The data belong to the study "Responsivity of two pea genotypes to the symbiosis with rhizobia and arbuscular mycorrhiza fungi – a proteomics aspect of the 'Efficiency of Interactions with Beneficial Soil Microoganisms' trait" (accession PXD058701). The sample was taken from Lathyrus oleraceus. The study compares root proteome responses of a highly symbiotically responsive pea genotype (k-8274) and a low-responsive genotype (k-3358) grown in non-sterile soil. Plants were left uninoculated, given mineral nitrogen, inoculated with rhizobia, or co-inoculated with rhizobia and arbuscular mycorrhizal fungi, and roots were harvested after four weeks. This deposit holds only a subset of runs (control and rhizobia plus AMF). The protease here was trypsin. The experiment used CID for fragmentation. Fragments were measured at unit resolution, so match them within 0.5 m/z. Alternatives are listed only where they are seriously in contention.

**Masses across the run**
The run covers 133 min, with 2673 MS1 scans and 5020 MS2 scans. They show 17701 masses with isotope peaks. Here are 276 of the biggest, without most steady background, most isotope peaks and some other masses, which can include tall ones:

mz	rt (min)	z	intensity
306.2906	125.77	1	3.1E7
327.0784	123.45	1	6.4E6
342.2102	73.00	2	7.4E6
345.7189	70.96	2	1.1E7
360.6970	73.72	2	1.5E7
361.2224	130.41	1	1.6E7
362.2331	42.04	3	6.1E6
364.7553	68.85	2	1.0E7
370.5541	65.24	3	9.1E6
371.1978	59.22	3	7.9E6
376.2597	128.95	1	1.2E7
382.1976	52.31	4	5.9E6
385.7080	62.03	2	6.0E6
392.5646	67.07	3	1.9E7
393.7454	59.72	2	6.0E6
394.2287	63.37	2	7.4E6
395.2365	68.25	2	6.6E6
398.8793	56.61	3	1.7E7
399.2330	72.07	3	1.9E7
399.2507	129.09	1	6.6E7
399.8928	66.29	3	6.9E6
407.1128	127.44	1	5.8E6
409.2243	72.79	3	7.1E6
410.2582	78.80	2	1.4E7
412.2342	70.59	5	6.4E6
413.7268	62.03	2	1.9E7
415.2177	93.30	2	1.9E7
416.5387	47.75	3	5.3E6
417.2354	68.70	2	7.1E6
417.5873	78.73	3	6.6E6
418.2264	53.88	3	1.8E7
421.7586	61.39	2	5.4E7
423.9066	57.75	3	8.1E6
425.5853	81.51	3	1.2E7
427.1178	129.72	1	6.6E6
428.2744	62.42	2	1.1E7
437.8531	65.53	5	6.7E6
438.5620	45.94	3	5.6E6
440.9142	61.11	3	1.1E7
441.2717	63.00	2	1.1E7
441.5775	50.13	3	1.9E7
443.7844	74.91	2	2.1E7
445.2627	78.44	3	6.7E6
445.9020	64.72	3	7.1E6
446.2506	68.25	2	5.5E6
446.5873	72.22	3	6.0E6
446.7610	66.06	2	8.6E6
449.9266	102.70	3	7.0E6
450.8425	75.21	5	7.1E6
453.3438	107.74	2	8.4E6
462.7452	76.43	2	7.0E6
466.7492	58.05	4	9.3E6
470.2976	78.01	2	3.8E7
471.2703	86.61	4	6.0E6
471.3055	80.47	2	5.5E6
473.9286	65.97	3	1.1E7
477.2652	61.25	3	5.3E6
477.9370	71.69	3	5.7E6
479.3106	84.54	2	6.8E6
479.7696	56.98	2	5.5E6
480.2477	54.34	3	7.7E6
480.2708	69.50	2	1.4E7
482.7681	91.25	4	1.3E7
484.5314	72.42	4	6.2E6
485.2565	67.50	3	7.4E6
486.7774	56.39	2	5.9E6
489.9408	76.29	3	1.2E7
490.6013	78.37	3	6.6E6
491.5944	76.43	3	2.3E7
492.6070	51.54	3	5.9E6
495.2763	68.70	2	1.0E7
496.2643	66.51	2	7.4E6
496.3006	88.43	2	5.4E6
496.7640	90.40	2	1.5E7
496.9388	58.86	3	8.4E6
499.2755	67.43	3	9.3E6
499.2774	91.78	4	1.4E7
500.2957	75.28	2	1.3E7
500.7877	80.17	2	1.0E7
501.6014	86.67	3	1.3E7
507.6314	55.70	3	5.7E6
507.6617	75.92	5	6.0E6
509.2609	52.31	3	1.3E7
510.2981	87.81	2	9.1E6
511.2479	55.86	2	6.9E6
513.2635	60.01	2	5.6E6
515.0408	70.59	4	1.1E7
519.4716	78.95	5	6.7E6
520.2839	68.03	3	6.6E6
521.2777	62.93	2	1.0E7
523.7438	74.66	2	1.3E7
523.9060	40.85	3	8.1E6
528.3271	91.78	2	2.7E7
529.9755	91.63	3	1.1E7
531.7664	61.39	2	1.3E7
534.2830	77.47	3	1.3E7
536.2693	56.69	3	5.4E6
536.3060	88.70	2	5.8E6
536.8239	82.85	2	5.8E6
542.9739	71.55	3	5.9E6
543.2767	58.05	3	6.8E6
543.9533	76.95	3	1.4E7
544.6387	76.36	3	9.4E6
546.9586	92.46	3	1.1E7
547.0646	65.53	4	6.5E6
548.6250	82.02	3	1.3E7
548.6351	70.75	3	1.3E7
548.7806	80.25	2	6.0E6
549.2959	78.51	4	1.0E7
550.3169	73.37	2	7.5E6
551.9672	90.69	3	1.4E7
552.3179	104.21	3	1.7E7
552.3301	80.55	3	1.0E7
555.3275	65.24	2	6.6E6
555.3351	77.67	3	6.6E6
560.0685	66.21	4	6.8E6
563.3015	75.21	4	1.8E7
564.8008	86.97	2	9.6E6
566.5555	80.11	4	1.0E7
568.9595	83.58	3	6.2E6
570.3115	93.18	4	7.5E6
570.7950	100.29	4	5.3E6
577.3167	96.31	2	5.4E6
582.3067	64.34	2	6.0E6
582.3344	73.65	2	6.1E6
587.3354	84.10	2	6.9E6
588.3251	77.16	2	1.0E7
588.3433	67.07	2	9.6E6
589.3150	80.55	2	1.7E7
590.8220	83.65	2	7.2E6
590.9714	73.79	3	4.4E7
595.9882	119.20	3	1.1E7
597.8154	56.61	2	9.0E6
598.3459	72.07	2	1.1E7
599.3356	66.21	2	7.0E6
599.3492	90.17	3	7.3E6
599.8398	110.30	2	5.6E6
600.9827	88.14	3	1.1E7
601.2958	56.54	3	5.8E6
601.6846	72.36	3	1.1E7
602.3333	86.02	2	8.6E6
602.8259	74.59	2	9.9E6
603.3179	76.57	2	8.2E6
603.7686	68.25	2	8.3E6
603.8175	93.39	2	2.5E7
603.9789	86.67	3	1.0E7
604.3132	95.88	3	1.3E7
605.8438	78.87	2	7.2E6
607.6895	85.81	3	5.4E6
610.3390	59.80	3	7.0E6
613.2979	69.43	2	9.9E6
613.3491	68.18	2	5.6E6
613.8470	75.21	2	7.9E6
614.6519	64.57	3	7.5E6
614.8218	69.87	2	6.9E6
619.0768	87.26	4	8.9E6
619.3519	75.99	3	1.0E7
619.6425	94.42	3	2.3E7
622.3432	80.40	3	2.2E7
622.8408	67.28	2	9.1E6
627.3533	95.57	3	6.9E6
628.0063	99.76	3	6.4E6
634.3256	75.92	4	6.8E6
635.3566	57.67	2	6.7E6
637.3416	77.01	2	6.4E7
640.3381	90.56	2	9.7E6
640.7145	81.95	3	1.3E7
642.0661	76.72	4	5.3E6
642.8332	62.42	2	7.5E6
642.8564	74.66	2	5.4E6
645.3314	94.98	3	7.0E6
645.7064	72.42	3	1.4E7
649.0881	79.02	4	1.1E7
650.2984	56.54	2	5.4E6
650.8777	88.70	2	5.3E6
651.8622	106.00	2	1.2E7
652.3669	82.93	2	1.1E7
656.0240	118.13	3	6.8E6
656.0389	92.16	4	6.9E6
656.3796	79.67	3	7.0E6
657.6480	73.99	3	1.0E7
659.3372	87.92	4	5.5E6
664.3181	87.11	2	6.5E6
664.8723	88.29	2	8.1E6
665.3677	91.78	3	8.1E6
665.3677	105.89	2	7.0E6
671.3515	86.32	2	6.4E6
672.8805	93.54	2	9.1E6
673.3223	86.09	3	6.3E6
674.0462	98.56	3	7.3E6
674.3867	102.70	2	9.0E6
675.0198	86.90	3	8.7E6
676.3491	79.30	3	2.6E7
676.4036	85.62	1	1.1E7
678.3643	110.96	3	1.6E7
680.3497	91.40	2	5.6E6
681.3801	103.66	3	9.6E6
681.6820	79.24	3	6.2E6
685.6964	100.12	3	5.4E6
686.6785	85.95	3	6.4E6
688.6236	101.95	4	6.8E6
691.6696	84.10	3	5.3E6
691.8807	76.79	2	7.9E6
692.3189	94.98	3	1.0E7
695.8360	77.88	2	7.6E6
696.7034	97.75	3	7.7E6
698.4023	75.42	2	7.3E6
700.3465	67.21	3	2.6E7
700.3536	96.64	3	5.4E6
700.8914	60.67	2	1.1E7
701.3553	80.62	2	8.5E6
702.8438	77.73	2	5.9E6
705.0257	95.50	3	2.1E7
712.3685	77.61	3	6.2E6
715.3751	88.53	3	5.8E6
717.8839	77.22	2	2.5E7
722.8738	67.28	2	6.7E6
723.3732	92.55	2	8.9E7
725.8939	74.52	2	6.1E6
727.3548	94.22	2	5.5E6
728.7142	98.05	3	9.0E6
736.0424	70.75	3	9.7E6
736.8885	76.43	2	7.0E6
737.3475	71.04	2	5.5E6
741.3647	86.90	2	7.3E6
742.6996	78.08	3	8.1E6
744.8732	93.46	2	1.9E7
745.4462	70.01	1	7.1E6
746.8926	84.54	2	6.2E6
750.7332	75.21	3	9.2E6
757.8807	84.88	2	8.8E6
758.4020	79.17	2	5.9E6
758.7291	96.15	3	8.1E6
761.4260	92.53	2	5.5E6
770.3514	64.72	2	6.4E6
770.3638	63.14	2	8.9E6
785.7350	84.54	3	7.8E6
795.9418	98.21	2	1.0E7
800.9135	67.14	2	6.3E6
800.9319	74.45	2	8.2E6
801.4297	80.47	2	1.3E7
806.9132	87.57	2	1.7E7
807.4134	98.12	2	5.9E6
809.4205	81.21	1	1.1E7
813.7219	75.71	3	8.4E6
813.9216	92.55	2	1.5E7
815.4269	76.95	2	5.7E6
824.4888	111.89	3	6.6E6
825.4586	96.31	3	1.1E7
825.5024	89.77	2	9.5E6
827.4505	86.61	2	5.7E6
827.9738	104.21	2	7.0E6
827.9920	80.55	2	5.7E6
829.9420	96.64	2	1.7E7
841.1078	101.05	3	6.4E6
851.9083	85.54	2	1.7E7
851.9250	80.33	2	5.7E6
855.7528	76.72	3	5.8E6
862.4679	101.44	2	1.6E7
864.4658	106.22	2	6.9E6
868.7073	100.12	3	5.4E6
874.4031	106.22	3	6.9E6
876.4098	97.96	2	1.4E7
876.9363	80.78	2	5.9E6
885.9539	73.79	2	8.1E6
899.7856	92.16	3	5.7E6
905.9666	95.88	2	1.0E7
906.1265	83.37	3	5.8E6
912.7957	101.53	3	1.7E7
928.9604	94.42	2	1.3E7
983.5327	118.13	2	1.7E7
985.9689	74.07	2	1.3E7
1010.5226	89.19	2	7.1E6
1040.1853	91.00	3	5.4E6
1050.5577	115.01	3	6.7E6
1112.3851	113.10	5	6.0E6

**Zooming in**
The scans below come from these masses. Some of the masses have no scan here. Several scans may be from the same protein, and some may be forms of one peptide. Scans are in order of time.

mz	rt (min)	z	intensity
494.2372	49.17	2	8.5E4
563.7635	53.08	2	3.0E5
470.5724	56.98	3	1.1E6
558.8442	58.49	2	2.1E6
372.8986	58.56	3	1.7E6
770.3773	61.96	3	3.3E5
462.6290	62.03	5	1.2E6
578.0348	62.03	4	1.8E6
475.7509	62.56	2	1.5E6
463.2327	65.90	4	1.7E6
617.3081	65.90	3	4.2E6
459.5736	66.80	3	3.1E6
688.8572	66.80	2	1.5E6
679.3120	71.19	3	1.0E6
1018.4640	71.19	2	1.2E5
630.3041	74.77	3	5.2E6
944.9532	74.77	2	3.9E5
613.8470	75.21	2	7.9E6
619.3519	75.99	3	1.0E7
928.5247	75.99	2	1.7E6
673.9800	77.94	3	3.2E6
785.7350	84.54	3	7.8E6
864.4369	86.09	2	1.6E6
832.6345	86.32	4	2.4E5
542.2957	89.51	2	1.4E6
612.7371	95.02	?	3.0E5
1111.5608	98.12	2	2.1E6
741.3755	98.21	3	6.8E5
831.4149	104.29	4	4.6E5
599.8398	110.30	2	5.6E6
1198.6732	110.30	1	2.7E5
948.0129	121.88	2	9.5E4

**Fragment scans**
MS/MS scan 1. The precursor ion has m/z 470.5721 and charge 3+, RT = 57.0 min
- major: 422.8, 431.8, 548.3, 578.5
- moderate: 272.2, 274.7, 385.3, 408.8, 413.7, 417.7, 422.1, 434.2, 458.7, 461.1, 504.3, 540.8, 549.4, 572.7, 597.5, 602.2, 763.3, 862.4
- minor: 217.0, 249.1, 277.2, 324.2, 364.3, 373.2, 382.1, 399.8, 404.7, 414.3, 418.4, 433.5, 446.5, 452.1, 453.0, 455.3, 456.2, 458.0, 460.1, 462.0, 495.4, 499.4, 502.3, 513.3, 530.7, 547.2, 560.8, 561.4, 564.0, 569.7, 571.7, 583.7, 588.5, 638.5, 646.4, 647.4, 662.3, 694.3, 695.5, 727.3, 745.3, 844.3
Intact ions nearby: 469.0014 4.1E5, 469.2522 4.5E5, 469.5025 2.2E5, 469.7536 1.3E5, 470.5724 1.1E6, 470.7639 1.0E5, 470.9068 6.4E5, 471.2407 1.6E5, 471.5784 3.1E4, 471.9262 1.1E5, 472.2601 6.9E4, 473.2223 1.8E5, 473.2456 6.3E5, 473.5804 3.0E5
Ranked matches:
  SESRSDTVYLPR | high, 99%
Source protein: Lipoxygenase (loxN3, B7Z177)
Assignments:
272.2  y2
324.2  y5^2+
382.1  b7^2+
385.3  y3
422.8  b8-H2O^2+
431.8  b8^2+
513.3  b9^2+
548.3  y4
549.4  y4 iso1
569.7  b10^2+
597.5  y10^2+
647.4  y5
662.3  b6
763.3  b7
862.4  b8

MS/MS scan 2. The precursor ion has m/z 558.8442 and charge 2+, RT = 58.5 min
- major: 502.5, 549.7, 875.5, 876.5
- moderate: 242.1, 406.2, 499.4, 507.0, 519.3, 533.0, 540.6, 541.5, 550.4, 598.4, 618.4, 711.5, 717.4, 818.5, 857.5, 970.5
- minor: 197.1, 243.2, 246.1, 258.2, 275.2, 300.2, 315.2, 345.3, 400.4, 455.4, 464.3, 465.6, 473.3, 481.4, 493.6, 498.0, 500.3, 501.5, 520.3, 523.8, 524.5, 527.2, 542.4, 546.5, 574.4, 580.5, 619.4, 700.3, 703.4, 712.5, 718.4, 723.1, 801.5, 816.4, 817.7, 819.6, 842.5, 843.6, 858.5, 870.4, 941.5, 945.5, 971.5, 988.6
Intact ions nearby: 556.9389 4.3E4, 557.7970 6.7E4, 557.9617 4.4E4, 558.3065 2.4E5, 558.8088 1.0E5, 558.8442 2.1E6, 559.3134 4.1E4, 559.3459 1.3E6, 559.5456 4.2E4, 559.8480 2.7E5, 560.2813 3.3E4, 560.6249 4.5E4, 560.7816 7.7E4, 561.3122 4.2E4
Ranked matches:
  LKGTVVLMQK | high, 99%
Source protein: Lipoxygenase (loxN3, B7Z177)
Assignments:
242.1  b2
258.2  y2-NH3
275.2  y2
406.2  y3
481.4  b5-H2O
499.4  b5
500.3  b5 iso1
502.5  y9^2+
519.3  y4
520.3  y4 iso1
549.7  prec-H2O^2+
598.4  b6
618.4  y5
619.4  y5 iso1
700.3  y6-NH3
711.5  b7
712.5  b7 iso1
717.4  y6
718.4  y6 iso1
801.5  y7-NH3
818.5  y7
819.6  y7 iso1
842.5  b8
843.6  b8 iso1
857.5  y8-H2O
875.5  y8
876.5  y8 iso1
970.5  b9
971.5  b9 iso1

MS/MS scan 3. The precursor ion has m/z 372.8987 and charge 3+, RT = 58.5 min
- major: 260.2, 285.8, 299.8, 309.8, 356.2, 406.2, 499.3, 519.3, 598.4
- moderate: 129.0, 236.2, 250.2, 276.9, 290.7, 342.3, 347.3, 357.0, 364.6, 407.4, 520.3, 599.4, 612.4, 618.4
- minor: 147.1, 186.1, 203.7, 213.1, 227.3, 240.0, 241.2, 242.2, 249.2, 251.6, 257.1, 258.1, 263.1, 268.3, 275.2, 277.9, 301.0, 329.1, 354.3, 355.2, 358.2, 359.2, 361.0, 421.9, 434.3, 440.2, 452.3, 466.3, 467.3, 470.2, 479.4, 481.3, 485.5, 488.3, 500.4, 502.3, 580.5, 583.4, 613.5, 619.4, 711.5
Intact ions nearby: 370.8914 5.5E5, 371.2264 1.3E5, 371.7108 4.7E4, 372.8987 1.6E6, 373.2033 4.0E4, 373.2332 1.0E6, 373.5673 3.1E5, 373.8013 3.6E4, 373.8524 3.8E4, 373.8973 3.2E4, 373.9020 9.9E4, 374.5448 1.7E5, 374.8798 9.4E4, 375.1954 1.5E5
Same neutral mass as scan 2, in a different charge state and at about the same time. Shared peaks include scan 2's b2, b5, b6, b7, y2, y3, y4 and y5.
Ranked matches:
  LKGTVVLMQK | high, 99%
Source protein: Lipoxygenase (loxN3, B7Z177)
Assignments:
203.7  y3^2+
242.2  b2
250.2  b5^2+
258.1  y2-NH3
260.2  y4^2+
275.2  y2
290.7  b6-H2O^2+
299.8  b6^2+
309.8  y5^2+
347.3  b7-H2O^2+
356.2  b7^2+
406.2  y3
407.4  y3 iso1
499.3  b5
500.4  b5 iso1
519.3  y4
520.3  y4 iso1
598.4  b6
599.4  b6 iso1
618.4  y5
619.4  y5 iso1
711.5  b7

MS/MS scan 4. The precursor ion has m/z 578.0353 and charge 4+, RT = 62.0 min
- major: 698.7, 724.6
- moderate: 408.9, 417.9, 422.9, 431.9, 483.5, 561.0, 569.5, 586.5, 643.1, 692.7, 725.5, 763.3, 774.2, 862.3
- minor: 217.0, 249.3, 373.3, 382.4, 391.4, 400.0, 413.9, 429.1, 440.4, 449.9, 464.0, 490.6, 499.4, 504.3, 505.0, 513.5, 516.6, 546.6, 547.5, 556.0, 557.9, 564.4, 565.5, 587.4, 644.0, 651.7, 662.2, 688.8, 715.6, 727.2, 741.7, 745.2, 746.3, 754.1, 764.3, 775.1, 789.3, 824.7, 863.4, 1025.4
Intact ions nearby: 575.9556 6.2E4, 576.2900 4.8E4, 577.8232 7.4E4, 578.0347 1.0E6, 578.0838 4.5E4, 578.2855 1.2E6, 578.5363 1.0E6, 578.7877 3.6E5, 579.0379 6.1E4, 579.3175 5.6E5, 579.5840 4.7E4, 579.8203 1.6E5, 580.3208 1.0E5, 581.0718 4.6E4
Against scan 1, this peptide measures about 899.42 Da heavier. Recurring here: that scan's b6, b7, b8, b8^2+ and b9^2+. Moved by the same mass, divided by the ion's charge: scan 1's y5^2+ to 774.2 (y13^2+ here).
Ranked matches:
  SESRSDTVYLPRDESFGHVK | high, 99%
Source protein: Lipoxygenase (loxN3, B7Z177)
Assignments:
391.4  y10^3+
422.9  b8-H2O^2+ or y11-H2O^3+
431.9  b8^2+
483.5  y12^3+
513.5  b9^2+
561.0  b10-H2O^2+
586.5  y10^2+
643.1  y11^2+ or b17^3+
662.2  b6
698.7  y18^3+
724.6  y12^2+
763.3  b7
764.3  b7 iso1
774.2  y13^2+
824.7  y14^2+
862.3  b8
863.4  b8 iso1

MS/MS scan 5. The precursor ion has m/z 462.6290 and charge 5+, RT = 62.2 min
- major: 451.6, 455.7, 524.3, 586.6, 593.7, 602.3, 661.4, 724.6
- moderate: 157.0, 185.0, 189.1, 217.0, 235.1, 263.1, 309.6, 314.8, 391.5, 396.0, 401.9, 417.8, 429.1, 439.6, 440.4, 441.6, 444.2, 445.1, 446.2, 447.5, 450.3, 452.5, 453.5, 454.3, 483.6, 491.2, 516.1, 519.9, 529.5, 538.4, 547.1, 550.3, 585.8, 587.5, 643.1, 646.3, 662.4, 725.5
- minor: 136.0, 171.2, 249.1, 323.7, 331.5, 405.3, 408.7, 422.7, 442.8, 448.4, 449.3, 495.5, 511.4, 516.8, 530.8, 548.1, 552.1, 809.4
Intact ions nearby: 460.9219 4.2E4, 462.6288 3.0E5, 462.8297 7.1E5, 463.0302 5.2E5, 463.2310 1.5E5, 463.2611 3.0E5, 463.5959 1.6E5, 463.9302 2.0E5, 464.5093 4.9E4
Same neutral mass as scan 4, in a different charge state and at about the same time. The peaks in common include scan 4's y10^2+, y10^3+, y12^2+ and y12^3+.
Ranked matches:
  SESRSDTVYLPRDESFGHVK | high, 98%
Source protein: Lipoxygenase (loxN3, B7Z177)
Assignments:
136.0  immonium Y
189.1  a2
217.0  b2
391.5  y10^3+
440.4  y4
483.6  y12^3+
547.1  b5
548.1  b5 iso1
586.6  y10^2+
643.1  y11^2+ or b17^3+
724.6  y12^2+

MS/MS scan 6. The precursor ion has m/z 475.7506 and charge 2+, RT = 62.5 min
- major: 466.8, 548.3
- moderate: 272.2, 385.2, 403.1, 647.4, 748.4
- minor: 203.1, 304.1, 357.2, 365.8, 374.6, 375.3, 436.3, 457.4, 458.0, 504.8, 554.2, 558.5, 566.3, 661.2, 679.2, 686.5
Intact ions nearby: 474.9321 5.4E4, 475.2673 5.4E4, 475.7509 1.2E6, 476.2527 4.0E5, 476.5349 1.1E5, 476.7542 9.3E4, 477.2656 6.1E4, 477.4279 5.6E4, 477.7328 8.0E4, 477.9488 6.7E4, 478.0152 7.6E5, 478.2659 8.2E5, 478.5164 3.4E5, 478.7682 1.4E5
Compared with scan 1, the neutral mass is about 459.21 Da lighter. Shared peaks include scan 1's y2, y4 and y5. Moved by the same mass: that scan's b6 to 203.1 (b2 here), b7 to 304.1 (b3 here), b8 to 403.1 (b4 here).
Ranked matches:
  SDTVYLPR | high, 99%
Source protein: Lipoxygenase (loxN3, B7Z177)
Assignments:
203.1  b2
272.2  y2
304.1  b3
365.8  y6-H2O^2+
374.6  y6^2+
385.2  y3 or b4-H2O
403.1  b4
466.8  prec-H2O^2+
548.3  y4
566.3  b5
647.4  y5
661.2  b6-H2O
679.2  b6

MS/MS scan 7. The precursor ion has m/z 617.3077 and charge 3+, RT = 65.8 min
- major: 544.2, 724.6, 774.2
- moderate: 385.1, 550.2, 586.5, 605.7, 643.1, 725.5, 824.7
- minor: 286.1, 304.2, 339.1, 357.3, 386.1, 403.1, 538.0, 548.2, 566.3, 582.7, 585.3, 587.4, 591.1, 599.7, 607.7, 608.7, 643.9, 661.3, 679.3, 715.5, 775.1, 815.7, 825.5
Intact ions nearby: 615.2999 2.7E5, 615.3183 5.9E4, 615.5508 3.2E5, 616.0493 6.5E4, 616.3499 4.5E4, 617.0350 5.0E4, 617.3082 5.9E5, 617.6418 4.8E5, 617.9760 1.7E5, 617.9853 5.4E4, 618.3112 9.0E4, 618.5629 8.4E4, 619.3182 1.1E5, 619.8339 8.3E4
Compared with scan 4, the neutral mass is about 459.21 Da lighter. Recurring here: that scan's y10^2+, y12^2+, y13^2+ and y14^2+. Shifted by that mass: scan 4's b7 to 304.2 (b3 here).
Ranked matches:
  SDTVYLPRDESFGHVK | fairly high, 90%
Source protein: Lipoxygenase (loxN3, B7Z177)
Assignments:
286.1  b3-H2O
304.2  b3
385.1  b4-H2O
386.1  b4-H2O iso1
544.2  y14-H2O^3+
550.2  y14^3+
586.5  y10^2+
643.1  y11^2+
661.3  b6-H2O
724.6  y12^2+
774.2  y13^2+
824.7  y14^2+

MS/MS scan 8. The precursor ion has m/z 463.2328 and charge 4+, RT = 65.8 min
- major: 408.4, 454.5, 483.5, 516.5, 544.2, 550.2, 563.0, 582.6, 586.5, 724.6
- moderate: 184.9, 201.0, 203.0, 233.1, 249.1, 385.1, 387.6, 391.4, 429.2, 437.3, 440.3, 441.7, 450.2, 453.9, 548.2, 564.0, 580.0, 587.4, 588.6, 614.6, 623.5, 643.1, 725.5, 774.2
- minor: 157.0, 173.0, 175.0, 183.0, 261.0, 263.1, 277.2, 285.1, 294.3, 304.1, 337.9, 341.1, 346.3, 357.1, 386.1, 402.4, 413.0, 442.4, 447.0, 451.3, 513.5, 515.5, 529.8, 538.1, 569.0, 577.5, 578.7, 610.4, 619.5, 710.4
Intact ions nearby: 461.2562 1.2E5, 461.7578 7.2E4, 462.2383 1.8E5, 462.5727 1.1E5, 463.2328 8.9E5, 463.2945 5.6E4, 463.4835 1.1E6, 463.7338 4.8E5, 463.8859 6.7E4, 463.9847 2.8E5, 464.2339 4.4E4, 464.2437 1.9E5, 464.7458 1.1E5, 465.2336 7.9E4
Same neutral mass as scan 7, at another charge and at about the same time. Shared peaks include scan 7's b3, y10^2+, y11^2+, y12^2+ and y14^3+.
Ranked matches:
  SDTVYLPRDESFGHVK | high, 99%
Source protein: Lipoxygenase (loxN3, B7Z177)
Assignments:
175.0  a2
203.0  b2
304.1  b3
385.1  b4-H2O
386.1  b4-H2O iso1
429.2  y11^3+
440.3  y4
483.5  y12^3+
516.5  y13^3+
550.2  y14^3+
586.5  y10^2+
623.5  b11-H2O^2+
643.1  y11^2+
724.6  y12^2+

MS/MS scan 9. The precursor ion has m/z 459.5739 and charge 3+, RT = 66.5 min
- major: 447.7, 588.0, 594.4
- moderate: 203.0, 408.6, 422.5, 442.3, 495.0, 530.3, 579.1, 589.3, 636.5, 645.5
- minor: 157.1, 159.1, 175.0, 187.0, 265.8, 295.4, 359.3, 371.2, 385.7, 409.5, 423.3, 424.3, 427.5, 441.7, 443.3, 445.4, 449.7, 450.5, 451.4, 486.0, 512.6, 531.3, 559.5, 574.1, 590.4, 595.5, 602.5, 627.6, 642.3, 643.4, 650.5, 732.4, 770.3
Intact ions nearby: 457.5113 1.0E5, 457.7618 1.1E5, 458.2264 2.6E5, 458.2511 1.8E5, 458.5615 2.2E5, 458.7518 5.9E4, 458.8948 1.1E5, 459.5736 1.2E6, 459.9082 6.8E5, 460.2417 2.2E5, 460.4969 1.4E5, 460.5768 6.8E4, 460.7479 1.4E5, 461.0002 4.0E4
Ranked matches:
  SDGESALKFPTPK | high, 99%
Source protein: Lipoxygenase (loxN3, B7Z177)
Assignments:
175.0  a2
203.0  b2
371.2  b4-H2O
424.3  y4-H2O
495.0  y9^2+
559.5  y10^2+
579.1  y11-H2O^2+ or y11-NH3^2+
588.0  y11^2+
645.5  y12^2+

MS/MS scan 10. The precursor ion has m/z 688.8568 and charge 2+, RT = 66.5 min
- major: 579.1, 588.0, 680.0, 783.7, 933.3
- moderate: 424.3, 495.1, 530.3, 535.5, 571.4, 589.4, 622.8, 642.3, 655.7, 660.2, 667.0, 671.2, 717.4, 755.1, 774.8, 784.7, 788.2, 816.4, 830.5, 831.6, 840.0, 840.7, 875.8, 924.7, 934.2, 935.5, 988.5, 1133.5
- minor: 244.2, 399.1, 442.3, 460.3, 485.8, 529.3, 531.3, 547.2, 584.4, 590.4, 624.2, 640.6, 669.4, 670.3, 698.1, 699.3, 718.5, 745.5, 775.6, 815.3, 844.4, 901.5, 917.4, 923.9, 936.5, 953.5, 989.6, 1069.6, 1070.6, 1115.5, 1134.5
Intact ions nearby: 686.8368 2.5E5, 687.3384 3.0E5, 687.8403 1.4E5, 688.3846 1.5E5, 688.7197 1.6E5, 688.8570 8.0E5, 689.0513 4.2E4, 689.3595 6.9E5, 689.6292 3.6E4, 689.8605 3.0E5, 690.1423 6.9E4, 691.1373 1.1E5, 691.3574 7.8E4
Ranked matches:
  SDGESALKFPTPK | high, 99%
Source protein: Lipoxygenase (loxN3, B7Z177)
Assignments:
244.2  y2
424.3  y4-H2O
442.3  y4
547.2  b6
571.4  y5-H2O
579.1  y11-H2O^2+
588.0  y11^2+
589.4  y5
590.4  y5 iso1
642.3  b7-H2O
660.2  b7
680.0  prec-H2O^2+
717.4  y6
718.5  y6 iso1
788.2  b8
830.5  y7
831.6  y7 iso1
901.5  y8
917.4  b9-H2O
935.5  b9
936.5  b9 iso1
988.5  y9
989.6  y9 iso1
1115.5  b11-H2O
1133.5  b11
1134.5  b11 iso1

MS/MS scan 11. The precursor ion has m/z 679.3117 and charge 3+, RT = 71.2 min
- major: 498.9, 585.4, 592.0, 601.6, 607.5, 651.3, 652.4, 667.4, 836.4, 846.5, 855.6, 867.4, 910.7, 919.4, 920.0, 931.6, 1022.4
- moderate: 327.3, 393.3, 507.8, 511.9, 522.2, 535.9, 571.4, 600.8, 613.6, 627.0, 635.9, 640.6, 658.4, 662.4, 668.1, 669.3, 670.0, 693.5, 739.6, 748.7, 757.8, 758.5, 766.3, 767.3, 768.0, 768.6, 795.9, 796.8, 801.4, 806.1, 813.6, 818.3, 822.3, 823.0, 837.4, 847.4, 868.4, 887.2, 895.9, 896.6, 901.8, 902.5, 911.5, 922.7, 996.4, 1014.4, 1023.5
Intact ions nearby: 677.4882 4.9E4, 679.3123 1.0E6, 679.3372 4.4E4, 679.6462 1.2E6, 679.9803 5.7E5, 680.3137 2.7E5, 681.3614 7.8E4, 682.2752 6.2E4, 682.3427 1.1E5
Ranked matches:
  VVQVDHSAWM(+15.99)TDEEFAR | high, 99%
Source protein: Lipoxygenase (loxN3, B7Z177)
Assignments:
327.3  b3
393.3  y3
507.8  y8^2+
511.9  b9^2+
522.2  y4
585.4  b10^2+
600.8  y9^2+
613.6  y15^3+
635.9  b11^2+
651.3  y5
693.5  b12^2+
757.8  b13^2+
766.3  y6
767.3  y6 iso1
806.1  y13^2+
818.3  b8-H2O
822.3  b14^2+
836.4  b8
837.4  b8 iso1
855.6  y14^2+
867.4  y7
868.4  y7 iso1
895.9  b15^2+
919.4  y15^2+
931.6  b16^2+
996.4  y8-H2O
1014.4  y8
1022.4  b9
1023.5  b9 iso1

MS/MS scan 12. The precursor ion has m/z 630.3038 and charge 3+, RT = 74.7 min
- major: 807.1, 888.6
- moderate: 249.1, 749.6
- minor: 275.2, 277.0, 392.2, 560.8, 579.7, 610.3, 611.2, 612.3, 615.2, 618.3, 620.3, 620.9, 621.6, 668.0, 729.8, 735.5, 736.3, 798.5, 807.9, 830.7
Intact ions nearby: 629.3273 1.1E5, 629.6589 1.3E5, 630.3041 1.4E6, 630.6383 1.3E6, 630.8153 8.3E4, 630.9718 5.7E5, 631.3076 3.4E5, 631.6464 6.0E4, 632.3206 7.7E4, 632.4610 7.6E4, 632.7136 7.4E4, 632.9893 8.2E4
Ranked matches:
  IYDYDVYNDLGAPDKK | high, 99%
Source protein: Lipoxygenase (loxN3, B7Z177)
Assignments:
249.1  a2
277.0  b2
610.3  y11^2+
668.0  y12^2+
749.6  y13^2+
807.1  y14^2+
888.6  y15^2+

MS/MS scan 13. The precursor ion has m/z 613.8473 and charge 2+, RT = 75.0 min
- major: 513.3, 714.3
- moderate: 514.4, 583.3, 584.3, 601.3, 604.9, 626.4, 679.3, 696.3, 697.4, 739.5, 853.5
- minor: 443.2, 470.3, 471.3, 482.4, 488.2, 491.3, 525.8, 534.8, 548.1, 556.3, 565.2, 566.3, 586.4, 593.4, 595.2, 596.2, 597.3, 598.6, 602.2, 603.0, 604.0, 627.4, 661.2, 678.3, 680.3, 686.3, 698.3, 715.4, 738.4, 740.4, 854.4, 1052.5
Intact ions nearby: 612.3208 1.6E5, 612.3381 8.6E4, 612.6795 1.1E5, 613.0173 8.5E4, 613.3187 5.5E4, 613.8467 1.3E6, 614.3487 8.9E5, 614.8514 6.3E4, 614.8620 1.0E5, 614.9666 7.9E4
Ranked matches:
  SASQNLIPQLR | low, 50%
  SASQNIIPQLR | low, 50%
I/L variants: identical fragment masses.
Source protein: Lipoxygenase (loxN3, B7Z177)
Assignments, assuming the first:
488.2  b5
491.3  y8^2+
513.3  y4
514.4  y4 iso1
534.8  y9^2+
583.3  b6-H2O
601.3  b6
602.2  b6 iso1
604.9  prec-H2O^2+
626.4  y5
627.4  y5 iso1
696.3  b7-H2O
714.3  b7
715.4  b7 iso1
739.5  y6
740.4  y6 iso1
853.5  y7
854.4  y7 iso1
1052.5  b10

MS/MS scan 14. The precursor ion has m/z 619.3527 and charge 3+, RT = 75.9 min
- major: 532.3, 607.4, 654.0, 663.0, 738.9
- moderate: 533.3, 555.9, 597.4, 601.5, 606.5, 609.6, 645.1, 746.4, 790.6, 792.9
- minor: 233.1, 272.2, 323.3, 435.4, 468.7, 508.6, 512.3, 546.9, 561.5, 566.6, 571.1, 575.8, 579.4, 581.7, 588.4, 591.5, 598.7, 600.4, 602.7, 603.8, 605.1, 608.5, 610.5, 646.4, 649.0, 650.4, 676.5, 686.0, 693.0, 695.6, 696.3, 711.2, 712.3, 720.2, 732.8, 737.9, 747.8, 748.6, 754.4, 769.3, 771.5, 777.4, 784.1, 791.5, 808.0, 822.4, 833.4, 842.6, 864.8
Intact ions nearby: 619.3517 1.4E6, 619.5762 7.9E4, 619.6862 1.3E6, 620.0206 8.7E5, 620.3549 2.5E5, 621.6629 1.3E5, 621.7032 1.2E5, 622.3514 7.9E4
Ranked matches:
  ATLARPVLGGSSTLPYPR | high, 99%
Source protein: Lipoxygenase (loxN3, B7Z177)
Assignments:
272.2  y2
512.3  b11^2+
532.3  y4
533.3  y4 iso1
597.4  b13-H2O^2+
606.5  b13^2+
645.1  y5
654.0  b14-H2O^2+
663.0  b14^2+
746.4  y6
792.9  b16^2+
822.4  b8
833.4  y7
842.6  y16^2+

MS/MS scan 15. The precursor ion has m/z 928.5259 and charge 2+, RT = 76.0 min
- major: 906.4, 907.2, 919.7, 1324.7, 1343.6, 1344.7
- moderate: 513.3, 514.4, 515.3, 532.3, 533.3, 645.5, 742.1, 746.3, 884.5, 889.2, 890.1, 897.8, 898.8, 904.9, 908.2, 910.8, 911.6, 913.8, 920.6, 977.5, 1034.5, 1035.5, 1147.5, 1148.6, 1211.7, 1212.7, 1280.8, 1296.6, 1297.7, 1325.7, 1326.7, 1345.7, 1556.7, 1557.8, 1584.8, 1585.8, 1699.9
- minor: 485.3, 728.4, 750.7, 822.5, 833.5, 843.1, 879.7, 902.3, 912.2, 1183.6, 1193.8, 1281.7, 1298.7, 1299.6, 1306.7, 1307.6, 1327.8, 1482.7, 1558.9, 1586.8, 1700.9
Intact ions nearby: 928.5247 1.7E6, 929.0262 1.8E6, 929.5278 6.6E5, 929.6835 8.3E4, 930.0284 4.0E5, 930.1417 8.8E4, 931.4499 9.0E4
The same neutral mass as scan 14, in a different charge state and at about the same time. The peaks in common include that scan's b8, y4, y5, y6 and y7.
Ranked matches:
  ATLARPVLGGSSTLPYPR | high, 99%
Source protein: Lipoxygenase (loxN3, B7Z177)
Assignments:
485.3  a5
513.3  b5
514.4  b5 iso1
532.3  y4
533.3  y4 iso1
645.5  y5
728.4  y6-H2O
746.3  y6
822.5  b8
833.5  y7
919.7  prec-H2O^2+
977.5  y9
1034.5  y10
1035.5  y10 iso1
1147.5  y11
1148.6  y11 iso1
1183.6  a13
1211.7  b13
1212.7  b13 iso1
1306.7  b14-H2O
1307.6  b14-NH3
1324.7  b14
1343.6  y13
1344.7  y13 iso1
1482.7  y14-NH3
1584.8  b16
1585.8  b16 iso1

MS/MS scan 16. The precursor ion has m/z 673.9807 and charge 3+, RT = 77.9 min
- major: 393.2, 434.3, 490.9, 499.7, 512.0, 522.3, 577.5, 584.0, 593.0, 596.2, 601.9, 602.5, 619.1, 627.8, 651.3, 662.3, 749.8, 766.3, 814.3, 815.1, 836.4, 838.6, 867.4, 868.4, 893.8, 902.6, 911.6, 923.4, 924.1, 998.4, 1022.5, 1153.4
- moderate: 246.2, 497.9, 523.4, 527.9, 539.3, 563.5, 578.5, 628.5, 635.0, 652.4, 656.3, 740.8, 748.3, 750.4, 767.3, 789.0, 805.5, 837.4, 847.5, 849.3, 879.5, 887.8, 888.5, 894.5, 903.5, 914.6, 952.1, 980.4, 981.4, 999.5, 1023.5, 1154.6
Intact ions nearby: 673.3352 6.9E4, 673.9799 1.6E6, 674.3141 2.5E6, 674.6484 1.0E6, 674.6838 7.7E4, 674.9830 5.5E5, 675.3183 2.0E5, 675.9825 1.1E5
Against scan 11, this peptide measures about 15.99 Da lighter. The peaks in common include that scan's b8, b9, b9^2+, y3, y4, y5, y6 and y7. Shifted by that mass, divided by the ion's charge: scan 11's b10^2+ to 577.5, b11^2+ to 627.8, b13^2+ to 749.8, b14^2+ to 814.3, b15^2+ to 887.8.
Ranked matches:
  VVQVDHSAWMTDEEFAR | high, 99%
Source protein: Lipoxygenase (loxN3, B7Z177)
Assignments:
246.2  y2
393.2  y3
434.3  y7^2+
499.7  y8^2+
512.0  b9^2+
522.3  y4
523.4  y4 iso1
577.5  b10^2+
593.0  y9^2+
627.8  b11^2+
628.5  y10^2+
651.3  y5
652.4  y5 iso1
740.8  y12^2+ or b13-H2O^2+
748.3  y6-H2O or b7-NH3
749.8  b13^2+
766.3  y6
767.3  y6 iso1
805.5  b14-H2O^2+
814.3  b14^2+
836.4  b8
837.4  b8 iso1
847.5  y14^2+
867.4  y7
868.4  y7 iso1
887.8  b15^2+
911.6  y15^2+
914.6  b16-H2O^2+
923.4  b16^2+
980.4  y8-H2O
998.4  y8
999.5  y8 iso1
1022.5  b9
1023.5  b9 iso1
1153.4  b10
1154.6  b10 iso1

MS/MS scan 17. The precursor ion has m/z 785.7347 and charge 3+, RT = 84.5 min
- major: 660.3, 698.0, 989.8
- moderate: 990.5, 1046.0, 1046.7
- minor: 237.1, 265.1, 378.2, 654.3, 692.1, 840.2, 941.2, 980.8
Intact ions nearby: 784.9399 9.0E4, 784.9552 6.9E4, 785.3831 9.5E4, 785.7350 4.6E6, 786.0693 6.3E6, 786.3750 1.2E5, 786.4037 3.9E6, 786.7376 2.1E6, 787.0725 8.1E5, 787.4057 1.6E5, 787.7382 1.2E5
Ranked matches:
  TYLPSDTPAPLAYYRQEELK | low, 60%
Source protein: Lipoxygenase (loxN3, B7Z177), if the peptide is right
Assignments:
237.1  a2
265.1  b2
378.2  b3
660.3  y17^3+ or b6-NH3
698.0  y18^3+
840.2  y14^2+
941.2  y16^2+
980.8  y17-H2O^2+
989.8  y17^2+
1046.0  y18^2+

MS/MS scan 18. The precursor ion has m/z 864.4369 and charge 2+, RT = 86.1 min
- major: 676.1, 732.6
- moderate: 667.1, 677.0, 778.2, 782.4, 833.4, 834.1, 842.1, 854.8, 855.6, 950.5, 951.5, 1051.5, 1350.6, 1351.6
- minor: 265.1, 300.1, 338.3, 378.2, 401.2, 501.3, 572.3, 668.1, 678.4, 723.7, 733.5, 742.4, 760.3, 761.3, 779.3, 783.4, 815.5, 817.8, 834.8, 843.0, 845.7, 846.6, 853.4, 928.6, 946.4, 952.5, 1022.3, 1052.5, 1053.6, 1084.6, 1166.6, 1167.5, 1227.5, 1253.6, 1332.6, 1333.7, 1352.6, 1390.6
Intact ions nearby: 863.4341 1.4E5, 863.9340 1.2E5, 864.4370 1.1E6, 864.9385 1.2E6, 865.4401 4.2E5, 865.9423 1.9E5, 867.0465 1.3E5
Ranked matches:
  TYLPSDTPAPLAYYR | high, 99%
Source protein: Lipoxygenase (loxN3, B7Z177)
Assignments:
265.1  b2
378.2  b3
501.3  y3
572.3  y4
676.1  y12^2+
732.6  y13^2+
760.3  b7-H2O
778.2  b7
779.3  b7 iso1
782.4  y6
783.4  y6 iso1
855.6  prec-H2O^2+
946.4  b9
950.5  y8
951.5  y8 iso1
1051.5  y9
1052.5  y9 iso1
1166.6  y10
1167.5  y10 iso1
1332.6  y12-H2O
1350.6  y12
1351.6  y12 iso1

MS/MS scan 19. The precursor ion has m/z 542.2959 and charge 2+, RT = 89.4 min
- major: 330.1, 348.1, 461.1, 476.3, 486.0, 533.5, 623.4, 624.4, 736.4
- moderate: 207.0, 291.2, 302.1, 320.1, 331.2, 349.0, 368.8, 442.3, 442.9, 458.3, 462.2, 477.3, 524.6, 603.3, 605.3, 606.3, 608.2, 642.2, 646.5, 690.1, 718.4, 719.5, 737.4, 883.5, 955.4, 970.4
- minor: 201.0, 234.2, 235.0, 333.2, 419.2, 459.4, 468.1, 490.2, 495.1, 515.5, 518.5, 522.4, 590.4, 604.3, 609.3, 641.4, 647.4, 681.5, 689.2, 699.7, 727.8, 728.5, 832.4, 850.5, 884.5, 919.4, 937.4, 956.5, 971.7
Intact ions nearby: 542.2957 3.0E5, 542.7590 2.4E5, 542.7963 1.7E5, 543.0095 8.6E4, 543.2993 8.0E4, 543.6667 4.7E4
Ranked matches:
  (+42.01)-ASFLFGKGSK | high, 99%
Source protein: Lipoxygenase (loxN3, B7Z177)
Assignments:
201.0  b2
234.2  y2
291.2  y3
320.1  a3
330.1  b3-H2O
348.1  b3
419.2  y4
442.3  y8^2+
458.3  y5-H2O
459.4  y5-H2O iso1
461.1  b4
462.2  b4 iso1
476.3  y5
477.3  y5 iso1
486.0  y9^2+
533.5  prec-H2O^2+
605.3  y6-H2O
623.4  y6
624.4  y6 iso1
718.4  y7-H2O
736.4  y7
737.4  y7 iso1
832.4  b8-H2O
850.5  b8
883.5  y8
884.5  y8 iso1
919.4  b9-H2O
937.4  b9
970.4  y9

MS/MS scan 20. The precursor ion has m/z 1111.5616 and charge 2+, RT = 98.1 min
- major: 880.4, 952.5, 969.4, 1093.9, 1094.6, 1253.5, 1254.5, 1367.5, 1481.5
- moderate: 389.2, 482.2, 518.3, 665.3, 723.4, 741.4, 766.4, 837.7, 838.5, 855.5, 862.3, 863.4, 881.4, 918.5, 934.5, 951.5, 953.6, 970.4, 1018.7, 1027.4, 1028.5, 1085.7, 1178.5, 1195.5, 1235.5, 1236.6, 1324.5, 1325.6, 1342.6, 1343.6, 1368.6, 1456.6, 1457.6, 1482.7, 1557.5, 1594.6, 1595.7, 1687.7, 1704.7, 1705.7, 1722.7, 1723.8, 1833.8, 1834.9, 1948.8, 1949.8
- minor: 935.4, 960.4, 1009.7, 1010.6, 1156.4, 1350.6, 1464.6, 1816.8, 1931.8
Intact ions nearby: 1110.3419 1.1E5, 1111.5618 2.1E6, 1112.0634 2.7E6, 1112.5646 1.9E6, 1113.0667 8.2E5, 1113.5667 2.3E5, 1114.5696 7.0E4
Ranked matches:
  SVVTLQLNNPEFNTFEDVR | high, 99%
Source protein: Lipoxygenase (loxN3, B7Z177)
Assignments:
389.2  y3
482.2  b5-H2O
518.3  y4
665.3  y5
723.4  b7-H2O
766.4  y6
838.5  b8-NH3
855.5  b8
862.3  y7-H2O
880.4  y7
881.4  y7 iso1
918.5  y15^2+
951.5  b9-H2O
952.5  b9-NH3
953.6  b9-NH3 iso1
969.4  b9 or y16^2+
1018.7  y17^2+
1027.4  y8
1028.5  y8 iso1
1156.4  y9
1178.5  b11-NH3
1195.5  b11
1235.5  y10-H2O
1236.6  y10-H2O iso1
1253.5  y10
1254.5  y10 iso1
1324.5  b12-H2O
1325.6  b12-NH3
1342.6  b12
1343.6  b12 iso1
1350.6  y11-NH3
1367.5  y11
1368.6  y11 iso1
1456.6  b13
1457.6  b13 iso1
1464.6  y12-NH3
1481.5  y12
1482.7  y12 iso1
1594.6  y13
1595.7  y13 iso1
1687.7  b15-NH3
1704.7  b15 or y14-H2O
1705.7  y14-NH3
1722.7  y14
1723.8  y14 iso1
1816.8  b16-NH3
1833.8  b16
1834.9  b16 iso1
1931.8  b17-NH3
1948.8  b17
1949.8  b17 iso1

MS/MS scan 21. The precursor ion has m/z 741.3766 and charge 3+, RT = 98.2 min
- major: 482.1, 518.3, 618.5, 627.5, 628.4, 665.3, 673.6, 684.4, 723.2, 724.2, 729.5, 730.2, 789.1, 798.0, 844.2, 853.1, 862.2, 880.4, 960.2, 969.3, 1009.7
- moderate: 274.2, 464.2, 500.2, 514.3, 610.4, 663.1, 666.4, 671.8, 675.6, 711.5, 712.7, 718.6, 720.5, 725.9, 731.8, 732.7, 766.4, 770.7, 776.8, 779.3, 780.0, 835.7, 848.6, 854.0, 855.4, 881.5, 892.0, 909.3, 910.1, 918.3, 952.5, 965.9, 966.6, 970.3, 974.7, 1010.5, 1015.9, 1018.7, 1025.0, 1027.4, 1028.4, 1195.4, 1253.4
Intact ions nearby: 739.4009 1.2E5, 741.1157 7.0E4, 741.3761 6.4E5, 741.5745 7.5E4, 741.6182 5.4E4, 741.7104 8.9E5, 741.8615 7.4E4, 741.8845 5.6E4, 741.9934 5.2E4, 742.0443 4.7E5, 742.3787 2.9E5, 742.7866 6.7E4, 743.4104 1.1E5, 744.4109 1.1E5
Same neutral mass as scan 20, in a different charge state and at about the same time. Recurring here: that scan's b8, y4, y5, y6, y7, y8, y15^2+ and y17^2+.
Ranked matches:
  SVVTLQLNNPEFNTFEDVR | high, 99%
Source protein: Lipoxygenase (loxN3, B7Z177)
Assignments:
274.2  y2
500.2  b5 or y4-H2O
514.3  y8^2+
518.3  y4
610.4  b6-H2O
627.5  y10^2+
665.3  y5
666.4  y5 iso1
671.8  b12^2+
684.4  y11^2+
766.4  y6
779.3  b14^2+
798.0  y13^2+
844.2  b15-H2O^2+
853.1  b15^2+
855.4  b8
862.2  y14^2+
880.4  y7
881.5  y7 iso1
918.3  y15^2+
952.5  b9-NH3
969.3  y16^2+
1018.7  y17^2+
1027.4  y8
1028.4  y8 iso1

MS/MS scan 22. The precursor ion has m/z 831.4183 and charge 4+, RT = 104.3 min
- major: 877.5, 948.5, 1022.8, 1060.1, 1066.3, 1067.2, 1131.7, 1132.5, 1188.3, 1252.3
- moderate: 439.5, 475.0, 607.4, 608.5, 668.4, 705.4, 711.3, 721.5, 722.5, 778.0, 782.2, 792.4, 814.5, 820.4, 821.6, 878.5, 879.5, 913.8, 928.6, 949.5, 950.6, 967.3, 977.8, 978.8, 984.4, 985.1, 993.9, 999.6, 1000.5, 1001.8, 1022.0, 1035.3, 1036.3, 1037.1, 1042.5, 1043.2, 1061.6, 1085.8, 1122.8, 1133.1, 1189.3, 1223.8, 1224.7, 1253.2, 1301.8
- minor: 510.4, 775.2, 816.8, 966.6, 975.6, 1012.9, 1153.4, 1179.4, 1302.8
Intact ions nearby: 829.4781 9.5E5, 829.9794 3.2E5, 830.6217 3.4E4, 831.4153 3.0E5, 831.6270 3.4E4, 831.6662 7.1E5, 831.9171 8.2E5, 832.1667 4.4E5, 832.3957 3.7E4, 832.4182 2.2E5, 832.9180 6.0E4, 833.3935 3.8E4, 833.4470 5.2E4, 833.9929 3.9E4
Relative to scan 16, the neutral mass is about 1302.72 Da heavier. Shared peaks include that scan's b9, b10 and b14^2+. Moved by the same mass, divided by the ion's charge: that scan's y7^2+ to 1085.8 (y19^2+ here).
Ranked matches:
  VVQVDHSAWMTDEEFAREMIAGVNPHIIK | high, 99%
Source protein: Lipoxygenase (loxN3, B7Z177)
Assignments:
439.5  y8^2+
475.0  y9^2+
510.4  y4
607.4  y5
608.5  y5 iso1
711.3  b18^3+
721.5  y6
722.5  y6 iso1
775.2  y14^2+
814.5  b14^2+
820.4  y7
821.6  y7 iso1
877.5  y8
878.5  y8 iso1
948.5  y9
949.5  y9 iso1
966.6  y25^3+
977.8  y17^2+
984.4  b26^3+
999.6  y26^3+
1001.8  b17^2+
1022.0  b27^3+
1022.8  b9
1035.3  y18^2+
1042.5  y27^3+
1061.6  y10
1066.3  b18^2+
1085.8  y19^2+
1131.7  b19^2+
1153.4  b10
1188.3  b20^2+
1223.8  b21^2+
1252.3  b22^2+
1301.8  b23^2+

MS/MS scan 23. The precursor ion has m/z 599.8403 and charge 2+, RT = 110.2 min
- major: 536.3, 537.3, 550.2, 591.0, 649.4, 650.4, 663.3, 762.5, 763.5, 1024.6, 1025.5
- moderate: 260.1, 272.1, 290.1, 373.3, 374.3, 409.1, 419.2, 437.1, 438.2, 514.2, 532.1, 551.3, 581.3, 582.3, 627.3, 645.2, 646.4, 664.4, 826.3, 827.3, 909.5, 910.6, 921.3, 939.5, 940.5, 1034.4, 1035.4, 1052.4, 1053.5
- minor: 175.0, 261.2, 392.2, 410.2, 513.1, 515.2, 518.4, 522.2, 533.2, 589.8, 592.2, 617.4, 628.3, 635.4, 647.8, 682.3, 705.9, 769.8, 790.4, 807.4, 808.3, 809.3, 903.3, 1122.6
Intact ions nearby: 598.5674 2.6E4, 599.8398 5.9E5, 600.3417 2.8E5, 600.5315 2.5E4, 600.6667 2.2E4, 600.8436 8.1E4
Ranked matches:
  SSDFLIYILK | high, 99%
Source protein: Lipoxygenase (loxN3, B7Z177)
Assignments:
175.0  b2
260.1  y2
272.1  b3-H2O
290.1  b3
373.3  y3
374.3  y3 iso1
409.1  a4
419.2  b4-H2O
437.1  b4
438.2  b4 iso1
518.4  y4-H2O
536.3  y4
537.3  y4 iso1
550.2  b5
551.3  b5 iso1
591.0  prec-H2O^2+
635.4  a6
645.2  b6-H2O
646.4  b6-H2O iso1
649.4  y5
650.4  y5 iso1
663.3  b6
664.4  b6 iso1
762.5  y6
763.5  y6 iso1
808.3  b7-H2O
809.3  b7-H2O iso1
826.3  b7
827.3  b7 iso1
909.5  y7
939.5  b8
940.5  b8 iso1
1024.6  y8
1052.4  b9
1053.5  b9 iso1

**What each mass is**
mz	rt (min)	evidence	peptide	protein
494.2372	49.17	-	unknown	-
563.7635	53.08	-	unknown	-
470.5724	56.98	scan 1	SESRSDTVYLPR	loxN3
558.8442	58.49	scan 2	LKGTVVLMQK	loxN3
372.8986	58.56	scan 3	LKGTVVLMQK	loxN3
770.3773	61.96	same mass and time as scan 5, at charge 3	SESRSDTVYLPRDESFGHVK	loxN3
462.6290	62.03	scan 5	SESRSDTVYLPRDESFGHVK	loxN3
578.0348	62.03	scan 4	SESRSDTVYLPRDESFGHVK	loxN3
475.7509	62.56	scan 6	SDTVYLPR	loxN3
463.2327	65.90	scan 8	SDTVYLPRDESFGHVK	loxN3
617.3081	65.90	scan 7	SDTVYLPRDESFGHVK	loxN3
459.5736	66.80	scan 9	SDGESALKFPTPK	loxN3
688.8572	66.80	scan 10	SDGESALKFPTPK	loxN3
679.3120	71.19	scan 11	VVQVDHSAWM(+15.99)TDEEFAR	loxN3
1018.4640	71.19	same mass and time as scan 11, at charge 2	VVQVDHSAWM(+15.99)TDEEFAR	loxN3
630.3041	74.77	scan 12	IYDYDVYNDLGAPDKK	loxN3
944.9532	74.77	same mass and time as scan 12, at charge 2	IYDYDVYNDLGAPDKK	loxN3
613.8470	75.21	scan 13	SASQNLIPQLR (I or L uncertain)	loxN3
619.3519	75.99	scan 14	ATLARPVLGGSSTLPYPR	loxN3
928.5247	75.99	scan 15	ATLARPVLGGSSTLPYPR	loxN3
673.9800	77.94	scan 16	VVQVDHSAWMTDEEFAR	loxN3
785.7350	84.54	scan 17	TYLPSDTPAPLAYYRQEELK (uncertain)	loxN3, if the peptide is right
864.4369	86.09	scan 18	TYLPSDTPAPLAYYR	loxN3
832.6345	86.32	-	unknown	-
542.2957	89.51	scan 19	(+42.01)-ASFLFGKGSK	loxN3
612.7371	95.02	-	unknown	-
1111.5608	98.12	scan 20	SVVTLQLNNPEFNTFEDVR	loxN3
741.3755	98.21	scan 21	SVVTLQLNNPEFNTFEDVR	loxN3
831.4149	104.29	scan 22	VVQVDHSAWMTDEEFAREMIAGVNPHIIK	loxN3
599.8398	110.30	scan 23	SSDFLIYILK	loxN3
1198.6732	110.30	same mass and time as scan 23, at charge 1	SSDFLIYILK	loxN3
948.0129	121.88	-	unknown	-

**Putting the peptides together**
- Scans 1, 2, 3, 4, 5, 6, 7, 8, 9, 10, 11, 12, 13, 14, 15, 16, 18, 19, 20, 21, 22 and 23: 15 peptides of Lipoxygenase (loxN3, B7Z177). These scans cover residues 2-21, 174-188, 209-242, 257-316 and 345-386 of its 866 residues. Scan 17 may belong here too.